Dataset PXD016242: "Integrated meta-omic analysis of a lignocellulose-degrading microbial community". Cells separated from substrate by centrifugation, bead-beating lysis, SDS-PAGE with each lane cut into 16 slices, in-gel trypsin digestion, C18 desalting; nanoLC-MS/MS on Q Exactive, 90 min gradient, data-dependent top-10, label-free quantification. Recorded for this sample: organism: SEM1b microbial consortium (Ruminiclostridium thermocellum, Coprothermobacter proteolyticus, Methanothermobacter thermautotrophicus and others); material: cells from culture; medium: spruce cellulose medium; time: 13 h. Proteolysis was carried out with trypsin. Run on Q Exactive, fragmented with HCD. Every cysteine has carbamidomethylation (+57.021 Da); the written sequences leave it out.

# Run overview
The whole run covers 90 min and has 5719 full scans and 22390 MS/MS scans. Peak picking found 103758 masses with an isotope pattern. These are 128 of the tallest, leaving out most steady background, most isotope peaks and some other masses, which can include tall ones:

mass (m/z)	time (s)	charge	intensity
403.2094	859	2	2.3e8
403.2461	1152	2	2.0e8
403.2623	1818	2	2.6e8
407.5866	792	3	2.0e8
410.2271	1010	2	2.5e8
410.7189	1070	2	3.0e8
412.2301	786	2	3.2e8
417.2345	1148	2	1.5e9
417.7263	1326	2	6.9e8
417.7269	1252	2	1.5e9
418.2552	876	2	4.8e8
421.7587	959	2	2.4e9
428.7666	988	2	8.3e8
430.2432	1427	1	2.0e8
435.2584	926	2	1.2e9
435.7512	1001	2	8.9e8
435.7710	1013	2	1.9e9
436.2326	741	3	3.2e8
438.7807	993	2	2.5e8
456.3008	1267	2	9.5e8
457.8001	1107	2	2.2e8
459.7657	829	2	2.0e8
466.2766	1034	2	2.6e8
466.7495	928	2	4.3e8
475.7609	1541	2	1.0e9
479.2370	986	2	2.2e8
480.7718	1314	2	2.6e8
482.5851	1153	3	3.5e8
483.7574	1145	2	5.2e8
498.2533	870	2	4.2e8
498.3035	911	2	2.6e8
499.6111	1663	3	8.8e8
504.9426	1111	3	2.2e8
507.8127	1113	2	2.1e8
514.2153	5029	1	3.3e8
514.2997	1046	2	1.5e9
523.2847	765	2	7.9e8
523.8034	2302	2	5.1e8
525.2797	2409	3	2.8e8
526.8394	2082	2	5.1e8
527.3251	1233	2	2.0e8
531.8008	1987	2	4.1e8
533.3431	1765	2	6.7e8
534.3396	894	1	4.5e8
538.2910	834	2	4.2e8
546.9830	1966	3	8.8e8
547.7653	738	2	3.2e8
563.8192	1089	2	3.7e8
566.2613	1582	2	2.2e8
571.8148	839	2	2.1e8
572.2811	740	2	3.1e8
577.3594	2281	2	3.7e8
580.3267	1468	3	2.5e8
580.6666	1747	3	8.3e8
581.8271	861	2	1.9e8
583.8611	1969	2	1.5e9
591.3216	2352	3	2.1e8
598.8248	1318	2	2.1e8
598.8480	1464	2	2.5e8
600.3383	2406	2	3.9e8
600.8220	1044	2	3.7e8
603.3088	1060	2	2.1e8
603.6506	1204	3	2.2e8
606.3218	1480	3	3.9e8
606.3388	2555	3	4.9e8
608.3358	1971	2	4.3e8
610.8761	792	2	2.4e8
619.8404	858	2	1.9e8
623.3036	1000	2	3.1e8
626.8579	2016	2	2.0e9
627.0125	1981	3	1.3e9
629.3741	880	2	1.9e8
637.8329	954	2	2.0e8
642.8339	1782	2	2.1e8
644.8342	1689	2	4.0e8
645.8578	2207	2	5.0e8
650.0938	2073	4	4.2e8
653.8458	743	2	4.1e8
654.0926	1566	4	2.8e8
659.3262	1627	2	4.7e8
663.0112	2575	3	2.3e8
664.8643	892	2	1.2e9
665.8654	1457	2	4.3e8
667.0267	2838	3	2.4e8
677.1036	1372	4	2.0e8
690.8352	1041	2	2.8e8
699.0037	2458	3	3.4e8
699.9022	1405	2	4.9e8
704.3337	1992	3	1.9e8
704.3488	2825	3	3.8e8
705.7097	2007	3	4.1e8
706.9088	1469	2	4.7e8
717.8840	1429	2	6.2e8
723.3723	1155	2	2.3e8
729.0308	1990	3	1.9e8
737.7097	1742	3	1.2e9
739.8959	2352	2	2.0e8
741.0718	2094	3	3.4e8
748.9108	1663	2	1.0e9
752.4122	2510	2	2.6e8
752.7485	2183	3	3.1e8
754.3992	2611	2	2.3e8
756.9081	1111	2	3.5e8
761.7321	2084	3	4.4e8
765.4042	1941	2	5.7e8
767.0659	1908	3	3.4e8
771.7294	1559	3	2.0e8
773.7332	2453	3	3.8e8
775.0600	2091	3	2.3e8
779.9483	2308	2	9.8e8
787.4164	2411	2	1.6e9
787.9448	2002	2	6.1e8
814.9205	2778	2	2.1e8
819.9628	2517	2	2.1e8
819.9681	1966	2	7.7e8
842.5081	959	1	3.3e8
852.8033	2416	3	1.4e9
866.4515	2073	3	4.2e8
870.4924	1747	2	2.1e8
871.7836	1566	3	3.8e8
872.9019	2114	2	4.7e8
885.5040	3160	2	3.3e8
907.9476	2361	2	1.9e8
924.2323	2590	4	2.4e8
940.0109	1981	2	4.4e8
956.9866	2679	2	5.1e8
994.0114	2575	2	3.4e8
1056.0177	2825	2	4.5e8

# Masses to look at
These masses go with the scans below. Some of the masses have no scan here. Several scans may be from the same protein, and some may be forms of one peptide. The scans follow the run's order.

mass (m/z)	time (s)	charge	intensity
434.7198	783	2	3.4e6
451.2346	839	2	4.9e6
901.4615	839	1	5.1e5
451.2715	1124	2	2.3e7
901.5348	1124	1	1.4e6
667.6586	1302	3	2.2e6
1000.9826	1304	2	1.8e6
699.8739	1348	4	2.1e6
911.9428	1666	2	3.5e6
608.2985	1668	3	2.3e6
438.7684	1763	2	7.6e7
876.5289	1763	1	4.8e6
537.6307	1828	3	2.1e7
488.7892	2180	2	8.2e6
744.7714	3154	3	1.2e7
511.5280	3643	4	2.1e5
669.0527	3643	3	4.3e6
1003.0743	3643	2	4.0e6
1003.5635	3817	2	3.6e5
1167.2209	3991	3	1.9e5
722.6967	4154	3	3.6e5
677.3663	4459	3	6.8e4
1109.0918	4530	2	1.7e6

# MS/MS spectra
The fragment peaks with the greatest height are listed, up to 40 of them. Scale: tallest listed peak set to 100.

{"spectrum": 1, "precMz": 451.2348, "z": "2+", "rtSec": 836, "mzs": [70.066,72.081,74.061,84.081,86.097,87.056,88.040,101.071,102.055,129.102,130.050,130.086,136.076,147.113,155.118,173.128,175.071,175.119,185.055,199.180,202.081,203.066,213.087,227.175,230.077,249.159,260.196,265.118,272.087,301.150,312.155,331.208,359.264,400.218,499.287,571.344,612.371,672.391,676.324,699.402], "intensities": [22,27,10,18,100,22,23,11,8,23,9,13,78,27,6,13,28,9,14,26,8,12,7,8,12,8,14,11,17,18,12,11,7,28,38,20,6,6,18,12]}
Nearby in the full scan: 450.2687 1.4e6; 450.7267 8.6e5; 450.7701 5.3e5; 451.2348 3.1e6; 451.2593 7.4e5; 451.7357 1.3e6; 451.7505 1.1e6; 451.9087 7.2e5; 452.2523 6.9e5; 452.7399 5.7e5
Peaks accounted for:
147.113,y1+ +K
260.196,y2+ +L
359.264,y3+ +V
571.344,y5+ +PD
672.391,y6+ +T
230.077,b2+ +ND
129.102,y1-H2O+
130.086,y1-NH3+
87.056,a1+
202.081,a2+
312.155,PDV internal
70.066,immonium P
72.081,immonium V
74.061,immonium T
84.081,immonium K-NH3
86.097,immonium L/I
88.040,immonium D
Likeliest peptide: NDTPDVLK [firm, 99%]
Source protein: Uncharacterized protein (Cthe_0411, A3DCH0, Acetivibrio thermocellus)

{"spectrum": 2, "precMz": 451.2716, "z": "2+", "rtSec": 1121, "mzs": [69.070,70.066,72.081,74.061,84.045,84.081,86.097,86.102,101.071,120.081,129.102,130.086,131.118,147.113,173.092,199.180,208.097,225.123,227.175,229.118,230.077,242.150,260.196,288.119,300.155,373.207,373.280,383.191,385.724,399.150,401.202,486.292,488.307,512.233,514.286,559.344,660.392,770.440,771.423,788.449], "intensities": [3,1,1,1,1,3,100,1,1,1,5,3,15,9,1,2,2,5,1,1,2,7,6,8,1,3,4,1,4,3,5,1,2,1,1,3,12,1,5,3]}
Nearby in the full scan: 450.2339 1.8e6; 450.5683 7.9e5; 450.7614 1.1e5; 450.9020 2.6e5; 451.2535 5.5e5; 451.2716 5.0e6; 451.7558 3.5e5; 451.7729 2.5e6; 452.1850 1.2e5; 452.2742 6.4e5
Peaks accounted for:
147.113,y1+ +K
260.196,y2+ +L
373.280,y3+ +L
788.449,y8+
300.155,b3+ +LEG
401.202,b4+ +T
129.102,y1-H2O+
130.086,y1-NH3+
770.440,y8-H2O+
771.423,y8-NH3+
385.724,y8-H2O++
225.123,b2-H2O+
383.191,b4-H2O+
373.207,a4+
173.092,TA internal
199.180,LL-CO internal
227.175,LL internal
242.150,AGL internal
288.119,EGT internal
74.061,immonium T
84.045,immonium E-H2O
84.081,immonium K-NH3
86.097,immonium L/I
Likeliest peptide: LEGTAGLLK [good, 90%]; IQTAILDK [speculative, 5%]
Source protein: FlgN protein (Anamo_0524, I4BV71, Acetomicrobium mobile)

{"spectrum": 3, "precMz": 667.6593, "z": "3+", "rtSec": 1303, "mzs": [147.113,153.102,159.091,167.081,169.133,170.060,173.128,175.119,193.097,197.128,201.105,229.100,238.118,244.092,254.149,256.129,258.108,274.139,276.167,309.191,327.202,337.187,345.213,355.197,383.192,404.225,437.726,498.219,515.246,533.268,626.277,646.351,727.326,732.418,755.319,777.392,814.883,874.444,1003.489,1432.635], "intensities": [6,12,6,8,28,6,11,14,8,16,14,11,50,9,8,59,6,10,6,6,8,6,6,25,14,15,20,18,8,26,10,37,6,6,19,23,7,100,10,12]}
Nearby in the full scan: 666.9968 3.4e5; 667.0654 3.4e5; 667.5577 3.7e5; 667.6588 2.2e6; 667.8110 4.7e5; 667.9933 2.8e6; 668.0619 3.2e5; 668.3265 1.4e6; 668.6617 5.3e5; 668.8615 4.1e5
Peaks accounted for:
175.119,y1+ +R
276.167,y2+ +T
404.225,y3+ +Q
533.268,y4+ +E
646.351,y5+ +L
777.392,y6+ +M
874.444,y7+ +P
437.726,y7++
1003.489,y8+ +Q[Deamidated]
1432.635,y12+
814.883,y14++ +PV
274.139,b3+ +ATT
256.129,b3-H2O+
355.197,b4-H2O+
169.133,VP-CO internal
197.128,VP internal
201.105,PM-CO internal
229.100,PM internal
244.092,DQ internal
254.149,PVG internal
258.108,QQ[Deamidated] internal
383.192,PVGE internal
498.219,PVGED internal
626.277,PVGEDQ internal
Likeliest peptide: ATTVPVGEDQQ[Deamidated]PMLEQTR [good, 95%]; ATTVPVGEDQ[Deamidated]QPMLEQTR [speculative, 5%]
Source protein: Tryptophan--tRNA ligase (trpS, L7VPR4, Thermoclostridium stercorarium)

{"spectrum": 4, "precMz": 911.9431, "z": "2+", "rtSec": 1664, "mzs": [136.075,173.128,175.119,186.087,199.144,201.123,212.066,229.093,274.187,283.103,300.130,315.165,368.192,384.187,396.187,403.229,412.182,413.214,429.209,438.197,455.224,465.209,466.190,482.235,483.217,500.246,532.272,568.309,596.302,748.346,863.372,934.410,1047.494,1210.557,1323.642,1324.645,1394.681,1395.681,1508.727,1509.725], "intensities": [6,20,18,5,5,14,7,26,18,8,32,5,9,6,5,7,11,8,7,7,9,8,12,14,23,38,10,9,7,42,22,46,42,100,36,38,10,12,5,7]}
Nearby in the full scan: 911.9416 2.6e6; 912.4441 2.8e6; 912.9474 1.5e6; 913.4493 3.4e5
Peaks accounted for:
175.119,y1+ +R
274.187,y2+ +V
403.229,y3+ +E
532.272,y4+ +E
748.346,y6+ +SE
863.372,y7+ +D
934.410,y8+ +A
1047.494,y9+ +L
1210.557,y10+ +Y
1323.642,y11+ +I
1394.681,y12+ +A
1508.727,y13+ +N
201.123,b2+ +SL
315.165,b3+ +N
429.209,b4+ +N
500.246,b5+ +A
412.182,b4-NH3+
482.235,b5-H2O+
483.217,b5-NH3+
596.302,b6-NH3+
173.128,a2+
186.087,NA internal
229.093,NN internal
300.130,NNA internal
413.214,LNNA internal
136.075,immonium Y
1324.645,y11+ iso1
1395.681,y12+ iso1
1509.725,y13+ iso1
Likeliest peptide: SLNNAIYLADSEEEVR [firm, 99%]
Source protein: Tryptophan--tRNA ligase (trpS, L7VPR4, Thermoclostridium stercorarium)

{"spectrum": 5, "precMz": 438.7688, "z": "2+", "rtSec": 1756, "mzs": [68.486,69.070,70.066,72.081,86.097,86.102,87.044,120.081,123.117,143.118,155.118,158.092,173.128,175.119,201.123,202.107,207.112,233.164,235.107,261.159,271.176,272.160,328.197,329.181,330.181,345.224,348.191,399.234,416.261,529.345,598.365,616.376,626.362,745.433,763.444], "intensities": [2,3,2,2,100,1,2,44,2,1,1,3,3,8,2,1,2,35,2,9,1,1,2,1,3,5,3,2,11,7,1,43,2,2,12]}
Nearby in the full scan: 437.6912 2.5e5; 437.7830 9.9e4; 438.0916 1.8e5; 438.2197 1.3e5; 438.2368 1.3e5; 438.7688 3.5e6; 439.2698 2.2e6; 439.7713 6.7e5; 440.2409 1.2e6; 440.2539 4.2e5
Peaks accounted for:
175.119,y1+ +R
345.224,y3+ +GL
416.261,y4+ +A
529.345,y5+ +L
616.376,y6+ +S
763.444,y7+ +F
261.159,b2+ +IF
348.191,b3+ +S
158.092,y1-NH3+
271.176,y2-NH3+
328.197,y3-NH3+
399.234,y4-NH3+
598.365,y6-H2O+
745.433,y7-H2O+
330.181,b3-H2O+
233.164,a2+
173.128,SL-CO internal
201.123,SL internal
207.112,FS-CO internal
235.107,FS internal
272.160,SLA internal
329.181,SLAG internal
86.097,immonium L/I
120.081,immonium F
Likeliest peptide: IFSLAGLR [firm, 99%]
Source protein: Histidinol-phosphate aminotransferase (hisC, F4LW73, Tepidanaerobacter acetatoxydans)

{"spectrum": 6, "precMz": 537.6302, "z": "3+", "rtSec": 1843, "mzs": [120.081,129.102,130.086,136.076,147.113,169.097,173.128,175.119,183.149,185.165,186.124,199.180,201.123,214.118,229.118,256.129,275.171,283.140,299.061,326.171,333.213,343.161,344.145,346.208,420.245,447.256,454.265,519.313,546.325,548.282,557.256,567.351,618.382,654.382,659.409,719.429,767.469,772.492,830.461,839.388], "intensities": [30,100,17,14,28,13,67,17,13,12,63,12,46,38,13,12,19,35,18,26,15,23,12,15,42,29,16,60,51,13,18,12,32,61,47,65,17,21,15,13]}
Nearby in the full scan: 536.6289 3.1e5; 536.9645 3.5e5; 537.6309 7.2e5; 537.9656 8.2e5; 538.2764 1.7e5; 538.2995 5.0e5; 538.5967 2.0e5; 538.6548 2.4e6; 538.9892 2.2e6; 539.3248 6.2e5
Peaks accounted for: none made
Likeliest peptide: no reliable match

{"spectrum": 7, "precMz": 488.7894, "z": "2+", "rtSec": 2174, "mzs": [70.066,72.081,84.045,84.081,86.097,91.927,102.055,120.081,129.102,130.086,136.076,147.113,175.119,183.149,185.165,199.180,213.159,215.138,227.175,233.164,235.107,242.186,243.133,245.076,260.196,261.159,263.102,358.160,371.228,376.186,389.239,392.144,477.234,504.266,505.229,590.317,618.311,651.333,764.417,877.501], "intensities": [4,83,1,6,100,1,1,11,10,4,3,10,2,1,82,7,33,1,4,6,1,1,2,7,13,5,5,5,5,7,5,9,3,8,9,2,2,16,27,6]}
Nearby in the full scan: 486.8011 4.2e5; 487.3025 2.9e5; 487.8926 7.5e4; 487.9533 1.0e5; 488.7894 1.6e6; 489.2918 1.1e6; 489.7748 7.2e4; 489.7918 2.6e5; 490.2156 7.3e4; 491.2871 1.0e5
Peaks accounted for:
147.113,y1+ +K
260.196,y2+ +L
389.239,y3+ +E
504.266,y4+ +D
651.333,y5+ +F
764.417,y6+ +L
877.501,y7+ +L
213.159,b2+ +VL
129.102,y1-H2O+
130.086,y1-NH3+
242.186,y2-H2O+
371.228,y3-H2O+
185.165,a2+
199.180,LL-CO internal
215.138,EL-CO internal
227.175,LL internal
233.164,LF-CO internal
235.107,FD-CO internal
243.133,EL internal
245.076,DE internal
261.159,LF internal
263.102,FD internal
358.160,DEL internal
376.186,LFD internal
392.144,FDE internal
505.229,LFDE internal
72.081,immonium V
84.045,immonium E-H2O
84.081,immonium K-NH3
86.097,immonium L/I
102.055,immonium E
120.081,immonium F
Likeliest peptide: VLLFDELK [firm, 99%]
Source protein: Uncharacterized protein (Cthe_0411, A3DCH0, Acetivibrio thermocellus)

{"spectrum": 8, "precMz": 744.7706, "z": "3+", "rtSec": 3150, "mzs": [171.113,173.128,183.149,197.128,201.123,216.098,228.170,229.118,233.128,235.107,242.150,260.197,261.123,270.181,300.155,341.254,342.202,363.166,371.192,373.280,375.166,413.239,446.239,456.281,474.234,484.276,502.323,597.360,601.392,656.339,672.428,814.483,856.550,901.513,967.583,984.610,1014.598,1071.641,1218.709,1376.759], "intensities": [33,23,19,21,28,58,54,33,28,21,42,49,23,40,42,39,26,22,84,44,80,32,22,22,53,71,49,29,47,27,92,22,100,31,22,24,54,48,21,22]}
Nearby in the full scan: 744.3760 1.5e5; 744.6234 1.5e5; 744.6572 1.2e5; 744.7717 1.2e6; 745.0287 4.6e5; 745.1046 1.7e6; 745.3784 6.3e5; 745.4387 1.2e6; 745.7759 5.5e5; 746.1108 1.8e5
Peaks accounted for:
260.197,y2+ +LK
373.280,y3+ +I
502.323,y4+ +E
601.392,y5+ +V
672.428,y6+ +A
856.550,y8+ +IA
984.610,y9+ +Q
1071.641,y10+ +S
1218.709,y11+ +F
228.170,b2+ +VK
341.254,b3+ +L
814.483,b7+
901.513,b8+ +S
1014.598,b9+ +L
1376.759,b12+ +FSQ
967.583,y9-NH3+
171.113,AV internal
173.128,SL-CO internal
201.123,SL internal
216.098,SQ internal
229.118,VE internal
233.128,PY-CO internal
235.107,FS internal
242.150,QI internal
261.123,PY internal
300.155,AVE internal
342.202,VEI internal
363.166,FSQ internal
371.192,AAVE internal
375.166,PYN internal
413.239,AVEI internal
474.234,PYNV internal
Likeliest peptide: VKLPYNVSLFSQIAAVEILK [firm, 99%]
Source protein: Histidinol-phosphate aminotransferase (hisC, F4LW73, Tepidanaerobacter acetatoxydans)

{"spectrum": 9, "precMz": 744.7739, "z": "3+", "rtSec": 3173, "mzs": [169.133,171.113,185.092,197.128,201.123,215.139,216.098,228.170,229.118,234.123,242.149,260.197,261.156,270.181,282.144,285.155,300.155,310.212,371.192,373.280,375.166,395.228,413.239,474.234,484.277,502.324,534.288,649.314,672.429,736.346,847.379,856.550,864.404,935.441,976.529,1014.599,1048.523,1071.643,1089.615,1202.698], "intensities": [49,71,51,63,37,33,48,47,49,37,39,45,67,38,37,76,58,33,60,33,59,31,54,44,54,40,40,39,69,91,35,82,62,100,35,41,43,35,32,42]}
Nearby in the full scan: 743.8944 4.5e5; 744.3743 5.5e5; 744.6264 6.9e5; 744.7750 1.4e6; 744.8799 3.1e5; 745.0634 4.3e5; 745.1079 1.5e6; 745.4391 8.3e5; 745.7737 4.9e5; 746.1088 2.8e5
Same precursor as scan 8 and at about the same time. The peaks in common include that scan's b2+, b9+, y2+, y3+, y4+, y6+, y8+ and y10+.
Peaks accounted for:
260.197,y2+ +LK
373.280,y3+ +I
502.324,y4+ +E
672.429,y6+ +AV
856.550,y8+ +IA
1071.643,y10+ +SQ
228.170,b2+ +VK
1014.599,b9+
Likeliest peptide: VKLPYNVSLFSQIAAVEILK [good, 90%]
Source protein: Histidinol-phosphate aminotransferase (hisC, F4LW73, Tepidanaerobacter acetatoxydans)

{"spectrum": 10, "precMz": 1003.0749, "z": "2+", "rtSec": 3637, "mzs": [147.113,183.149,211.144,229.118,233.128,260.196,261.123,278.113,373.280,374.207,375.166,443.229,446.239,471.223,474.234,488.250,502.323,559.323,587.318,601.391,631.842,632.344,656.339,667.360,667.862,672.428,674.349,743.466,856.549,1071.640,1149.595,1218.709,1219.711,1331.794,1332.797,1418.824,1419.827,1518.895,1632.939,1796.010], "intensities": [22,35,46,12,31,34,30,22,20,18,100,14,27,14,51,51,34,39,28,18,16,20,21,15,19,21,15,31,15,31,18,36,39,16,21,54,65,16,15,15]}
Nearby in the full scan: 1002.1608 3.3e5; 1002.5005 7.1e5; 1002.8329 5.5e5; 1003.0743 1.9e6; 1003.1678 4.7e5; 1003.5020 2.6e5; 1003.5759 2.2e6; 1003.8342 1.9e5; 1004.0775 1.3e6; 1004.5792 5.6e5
Relative to scan 8, this peptide measures about 227.15 Da lighter. Shared peaks include that scan's y2+, y3+, y4+, y5+, y6+, y8+, y10+ and y11+. Moved by the same mass: scan 8's b7+ to 587.318 (b5+ here), b8+ to 674.349 (b6+ here), b12+ to 1149.595 (b10+ here).
Peaks accounted for:
147.113,y1+ +K
260.196,y2+ +L
373.280,y3+ +I
502.323,y4+ +E
601.391,y5+ +V
672.428,y6+ +A
743.466,y7+ +A
856.549,y8+ +I
1071.640,y10+ +SQ
1218.709,y11+ +F
1331.794,y12+ +L
1418.824,y13+ +S
211.144,b2+ +LP
374.207,b3+ +Y
488.250,b4+ +N
587.318,b5+ +V
674.349,b6+ +S
1149.595,b10+
471.223,b4-NH3+
656.339,b6-H2O+
183.149,a2+
559.323,a5+
229.118,VE internal
233.128,PY-CO internal
261.123,PY internal
278.113,YN internal
375.166,PYN internal
474.234,PYNV internal
1219.711,y11+ iso1
1332.797,y12+ iso1
1419.827,y13+ iso1
Likeliest peptide: LPYNVSLFSQIAAVEILK [firm, 99%]
Source protein: Histidinol-phosphate aminotransferase (hisC, F4LW73, Tepidanaerobacter acetatoxydans)

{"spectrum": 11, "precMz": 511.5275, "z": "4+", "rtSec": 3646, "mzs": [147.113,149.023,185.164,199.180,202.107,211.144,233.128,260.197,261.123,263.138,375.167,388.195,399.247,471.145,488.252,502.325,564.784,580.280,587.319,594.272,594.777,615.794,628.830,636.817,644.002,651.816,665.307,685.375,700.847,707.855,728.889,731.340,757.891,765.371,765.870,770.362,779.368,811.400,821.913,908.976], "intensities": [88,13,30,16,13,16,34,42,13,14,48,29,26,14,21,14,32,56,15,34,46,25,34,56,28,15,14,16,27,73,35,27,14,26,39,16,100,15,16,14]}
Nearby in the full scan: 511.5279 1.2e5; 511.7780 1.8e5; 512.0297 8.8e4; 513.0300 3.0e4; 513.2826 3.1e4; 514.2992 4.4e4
Peaks accounted for:
147.113,y1+ +K
260.197,y2+ +L
628.830,y11++
685.375,y12++ +L
728.889,y13++ +S
211.144,b2+ +LP
488.252,b4+ +YN
587.319,b5+ +V
375.167,PYN internal
Likeliest peptide: LPYNVSLFSQIAAVEILK plus a calcium ion in place of two protons (+37.947 Da), site not determined [tentative, 40%]
Source protein: Histidinol-phosphate aminotransferase (hisC, F4LW73, Tepidanaerobacter acetatoxydans), if the peptide is right

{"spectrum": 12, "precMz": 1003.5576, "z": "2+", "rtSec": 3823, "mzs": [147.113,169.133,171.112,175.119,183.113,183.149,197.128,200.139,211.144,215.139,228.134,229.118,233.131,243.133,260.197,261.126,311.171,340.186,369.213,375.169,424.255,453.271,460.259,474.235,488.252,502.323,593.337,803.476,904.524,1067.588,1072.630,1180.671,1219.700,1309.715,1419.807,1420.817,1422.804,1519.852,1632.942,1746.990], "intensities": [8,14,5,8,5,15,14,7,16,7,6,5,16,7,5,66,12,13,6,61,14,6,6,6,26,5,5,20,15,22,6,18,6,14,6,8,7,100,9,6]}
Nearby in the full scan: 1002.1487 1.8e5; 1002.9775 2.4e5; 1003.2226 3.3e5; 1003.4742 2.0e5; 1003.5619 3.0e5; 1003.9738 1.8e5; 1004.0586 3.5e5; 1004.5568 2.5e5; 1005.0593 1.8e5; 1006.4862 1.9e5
Compared with scan 10, this peptide measures about 0.97 Da heavier. The peaks in common include that scan's b2+, b4+, y1+, y2+ and y4+. Shifted by that mass: scan 10's y10+ to 1072.630, y11+ to 1219.700, y13+ to 1419.807.
Peaks accounted for:
147.113,y1+ +K
260.197,y2+ +L
502.323,y4+ +EI
1072.630,y10+
1219.700,y11+ +F
1419.807,y13+ +SL
211.144,b2+ +LP
488.252,b4+ +YN
183.149,a2+
460.259,a4+
1420.817,y13+ iso1
Likeliest peptide: LPYNVSLFSQ[Deamidated]IAAVEILK [fair, 80%]
Source protein: Histidinol-phosphate aminotransferase (hisC, F4LW73, Tepidanaerobacter acetatoxydans), if the peptide is right

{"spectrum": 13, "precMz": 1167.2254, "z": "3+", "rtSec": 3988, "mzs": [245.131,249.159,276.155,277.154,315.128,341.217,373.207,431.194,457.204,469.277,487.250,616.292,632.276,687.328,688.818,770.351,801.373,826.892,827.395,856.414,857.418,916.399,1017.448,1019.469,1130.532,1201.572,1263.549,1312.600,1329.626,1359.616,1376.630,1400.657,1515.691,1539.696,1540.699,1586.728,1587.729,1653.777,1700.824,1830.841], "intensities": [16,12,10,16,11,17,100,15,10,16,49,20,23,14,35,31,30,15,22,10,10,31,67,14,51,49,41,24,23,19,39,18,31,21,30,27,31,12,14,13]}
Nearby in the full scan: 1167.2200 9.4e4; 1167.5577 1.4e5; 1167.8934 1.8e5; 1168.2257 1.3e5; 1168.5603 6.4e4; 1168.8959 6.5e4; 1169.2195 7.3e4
Peaks accounted for:
276.155,y2+ +EK
373.207,y3+ +P
487.250,y4+ +N
616.292,y5+ +E
687.328,y6+ +A
801.373,y7+ +N
916.399,y8+ +D
1017.448,y9+ +T
1130.532,y10+ +L
1201.572,y11+ +A
1329.626,y12+ +Q
1400.657,y13+ +A
1515.691,y14+ +D
1586.728,y15+ +A
1312.600,y12-NH3+
249.159,IY-CO internal
277.154,IY internal
315.128,DAQ internal
1587.729,y15+ iso1
Likeliest peptide: IQLQNSGEFDEIYIM[Oxidation]IADAQALTDNAENPEK at M+3 [good, 85%]
Source protein: Tryptophan--tRNA ligase (trpS, L7VPR4, Thermoclostridium stercorarium)

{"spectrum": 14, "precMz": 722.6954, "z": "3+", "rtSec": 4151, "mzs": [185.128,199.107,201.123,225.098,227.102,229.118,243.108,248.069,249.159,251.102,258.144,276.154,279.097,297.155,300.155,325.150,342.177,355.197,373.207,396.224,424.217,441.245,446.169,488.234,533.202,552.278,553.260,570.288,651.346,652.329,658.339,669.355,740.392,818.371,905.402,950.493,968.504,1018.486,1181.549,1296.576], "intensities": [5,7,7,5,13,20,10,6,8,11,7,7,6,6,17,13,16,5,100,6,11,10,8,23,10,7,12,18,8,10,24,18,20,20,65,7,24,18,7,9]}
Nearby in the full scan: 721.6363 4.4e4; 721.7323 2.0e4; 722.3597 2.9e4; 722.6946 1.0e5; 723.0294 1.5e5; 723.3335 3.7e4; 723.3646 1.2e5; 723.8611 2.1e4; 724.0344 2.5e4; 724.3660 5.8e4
Peaks accounted for:
276.154,y2+ +EK
373.207,y3+ +P
488.234,y4+ +D
658.339,y6+ +GI
818.371,y7+ +C
905.402,y8+ +S
1018.486,y9+ +L
1181.549,y10+ +Y
1296.576,y11+ +D
243.108,b2+ +QN
258.144,y2-H2O+
355.197,y3-H2O+
225.098,b2-H2O+
185.128,AL internal
199.107,PE-CO internal
201.123,LS internal
227.102,PE internal
229.118,VE internal
248.069,SC internal
251.102,DY-CO internal
279.097,DY internal
300.155,EVA internal
446.169,CGID internal
Likeliest peptide: QNIVEVALDYLSCGIDPEK at M+3 [good, 90%]; QNVIEVALDYLSCGIDPEK at M+3 [speculative, 10%]
Source protein: Tryptophan--tRNA ligase (trpS, L7VPR4, Thermoclostridium stercorarium)

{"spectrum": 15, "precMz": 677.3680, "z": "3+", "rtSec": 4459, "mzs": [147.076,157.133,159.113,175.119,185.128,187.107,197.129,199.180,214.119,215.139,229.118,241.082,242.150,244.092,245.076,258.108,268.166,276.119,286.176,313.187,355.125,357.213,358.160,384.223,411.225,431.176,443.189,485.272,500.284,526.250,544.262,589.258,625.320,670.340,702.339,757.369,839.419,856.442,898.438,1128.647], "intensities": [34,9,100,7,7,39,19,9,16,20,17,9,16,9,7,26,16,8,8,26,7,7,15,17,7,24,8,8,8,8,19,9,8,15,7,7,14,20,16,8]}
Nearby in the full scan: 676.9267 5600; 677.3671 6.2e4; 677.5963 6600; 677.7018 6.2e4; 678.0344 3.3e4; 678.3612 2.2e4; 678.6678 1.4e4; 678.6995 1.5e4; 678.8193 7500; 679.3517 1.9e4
Peaks accounted for: none made
Likeliest peptide: no confident match

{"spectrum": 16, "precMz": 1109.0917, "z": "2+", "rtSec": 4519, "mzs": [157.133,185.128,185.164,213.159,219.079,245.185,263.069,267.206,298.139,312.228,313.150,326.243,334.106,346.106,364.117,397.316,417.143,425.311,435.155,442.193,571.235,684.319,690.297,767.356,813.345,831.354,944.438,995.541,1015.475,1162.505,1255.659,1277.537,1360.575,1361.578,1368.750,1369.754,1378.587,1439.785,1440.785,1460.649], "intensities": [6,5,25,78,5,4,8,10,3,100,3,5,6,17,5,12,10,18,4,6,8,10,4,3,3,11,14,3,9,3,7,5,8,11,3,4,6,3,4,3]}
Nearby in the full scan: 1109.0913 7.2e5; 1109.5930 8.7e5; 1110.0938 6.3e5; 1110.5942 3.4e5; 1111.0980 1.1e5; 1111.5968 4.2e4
Peaks accounted for: none made
Likeliest peptide: no peptide assigned

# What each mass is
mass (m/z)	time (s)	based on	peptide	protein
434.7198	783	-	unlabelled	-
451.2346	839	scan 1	NDTPDVLK	Uncharacterized protein (A3DCH0)
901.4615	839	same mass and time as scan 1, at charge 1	NDTPDVLK	Uncharacterized protein (A3DCH0)
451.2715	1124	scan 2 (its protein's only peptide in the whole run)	LEGTAGLLK	FlgN protein (I4BV71) (rests on one peptide)
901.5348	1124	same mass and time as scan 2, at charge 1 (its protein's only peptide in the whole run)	LEGTAGLLK	FlgN protein (I4BV71) (rests on one peptide)
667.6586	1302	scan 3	ATTVPVGEDQQ[Deamidated]PMLEQTR (site uncertain)	trpS
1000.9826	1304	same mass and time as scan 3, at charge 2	ATTVPVGEDQQ[Deamidated]PMLEQTR (site uncertain)	trpS
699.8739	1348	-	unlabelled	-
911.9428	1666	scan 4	SLNNAIYLADSEEEVR	trpS
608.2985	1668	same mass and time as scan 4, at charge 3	SLNNAIYLADSEEEVR	trpS
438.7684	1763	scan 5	IFSLAGLR	hisC
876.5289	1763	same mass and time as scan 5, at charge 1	IFSLAGLR	hisC
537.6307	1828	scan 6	unlabelled	-
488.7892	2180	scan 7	VLLFDELK	Uncharacterized protein (A3DCH0)
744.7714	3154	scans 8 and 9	VKLPYNVSLFSQIAAVEILK	hisC
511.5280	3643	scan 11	LPYNVSLFSQIAAVEILK and a calcium ion in place of two protons (+37.947 Da), position not fixed by the fragments (only a guess)	hisC, if the peptide is right
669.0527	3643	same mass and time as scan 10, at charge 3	LPYNVSLFSQIAAVEILK	hisC
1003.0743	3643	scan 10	LPYNVSLFSQIAAVEILK	hisC
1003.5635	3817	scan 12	LPYNVSLFSQ[Deamidated]IAAVEILK (uncertain)	hisC, if the peptide is right
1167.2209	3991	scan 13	IQLQNSGEFDEIYIM[Oxidation]IADAQALTDNAENPEK at M+3	trpS
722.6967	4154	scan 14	QNIVEVALDYLSCGIDPEK at M+3	trpS
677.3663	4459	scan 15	unlabelled	-
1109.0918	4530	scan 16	unlabelled	-

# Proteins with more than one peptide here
- Scans 1 and 7: 2 peptides of Uncharacterized protein (Cthe_0411, A3DCH0, Acetivibrio thermocellus). These scans cover residues 199-206 and 271-278 of its 344 residues.
- Scans 3, 4, 13 and 14: 4 peptides of Tryptophan--tRNA ligase (trpS, L7VPR4, Thermoclostridium stercorarium). These scans cover residues 28-58, 61-79, 146-163 and 205-220 of its 361 residues.
- Scans 5, 8, 9 and 10: 3 peptides of Histidinol-phosphate aminotransferase (hisC, F4LW73, Tepidanaerobacter acetatoxydans). These scans cover residues 235-242 and 259-278 of its 373 residues. Scans 11 and 12 may belong here too.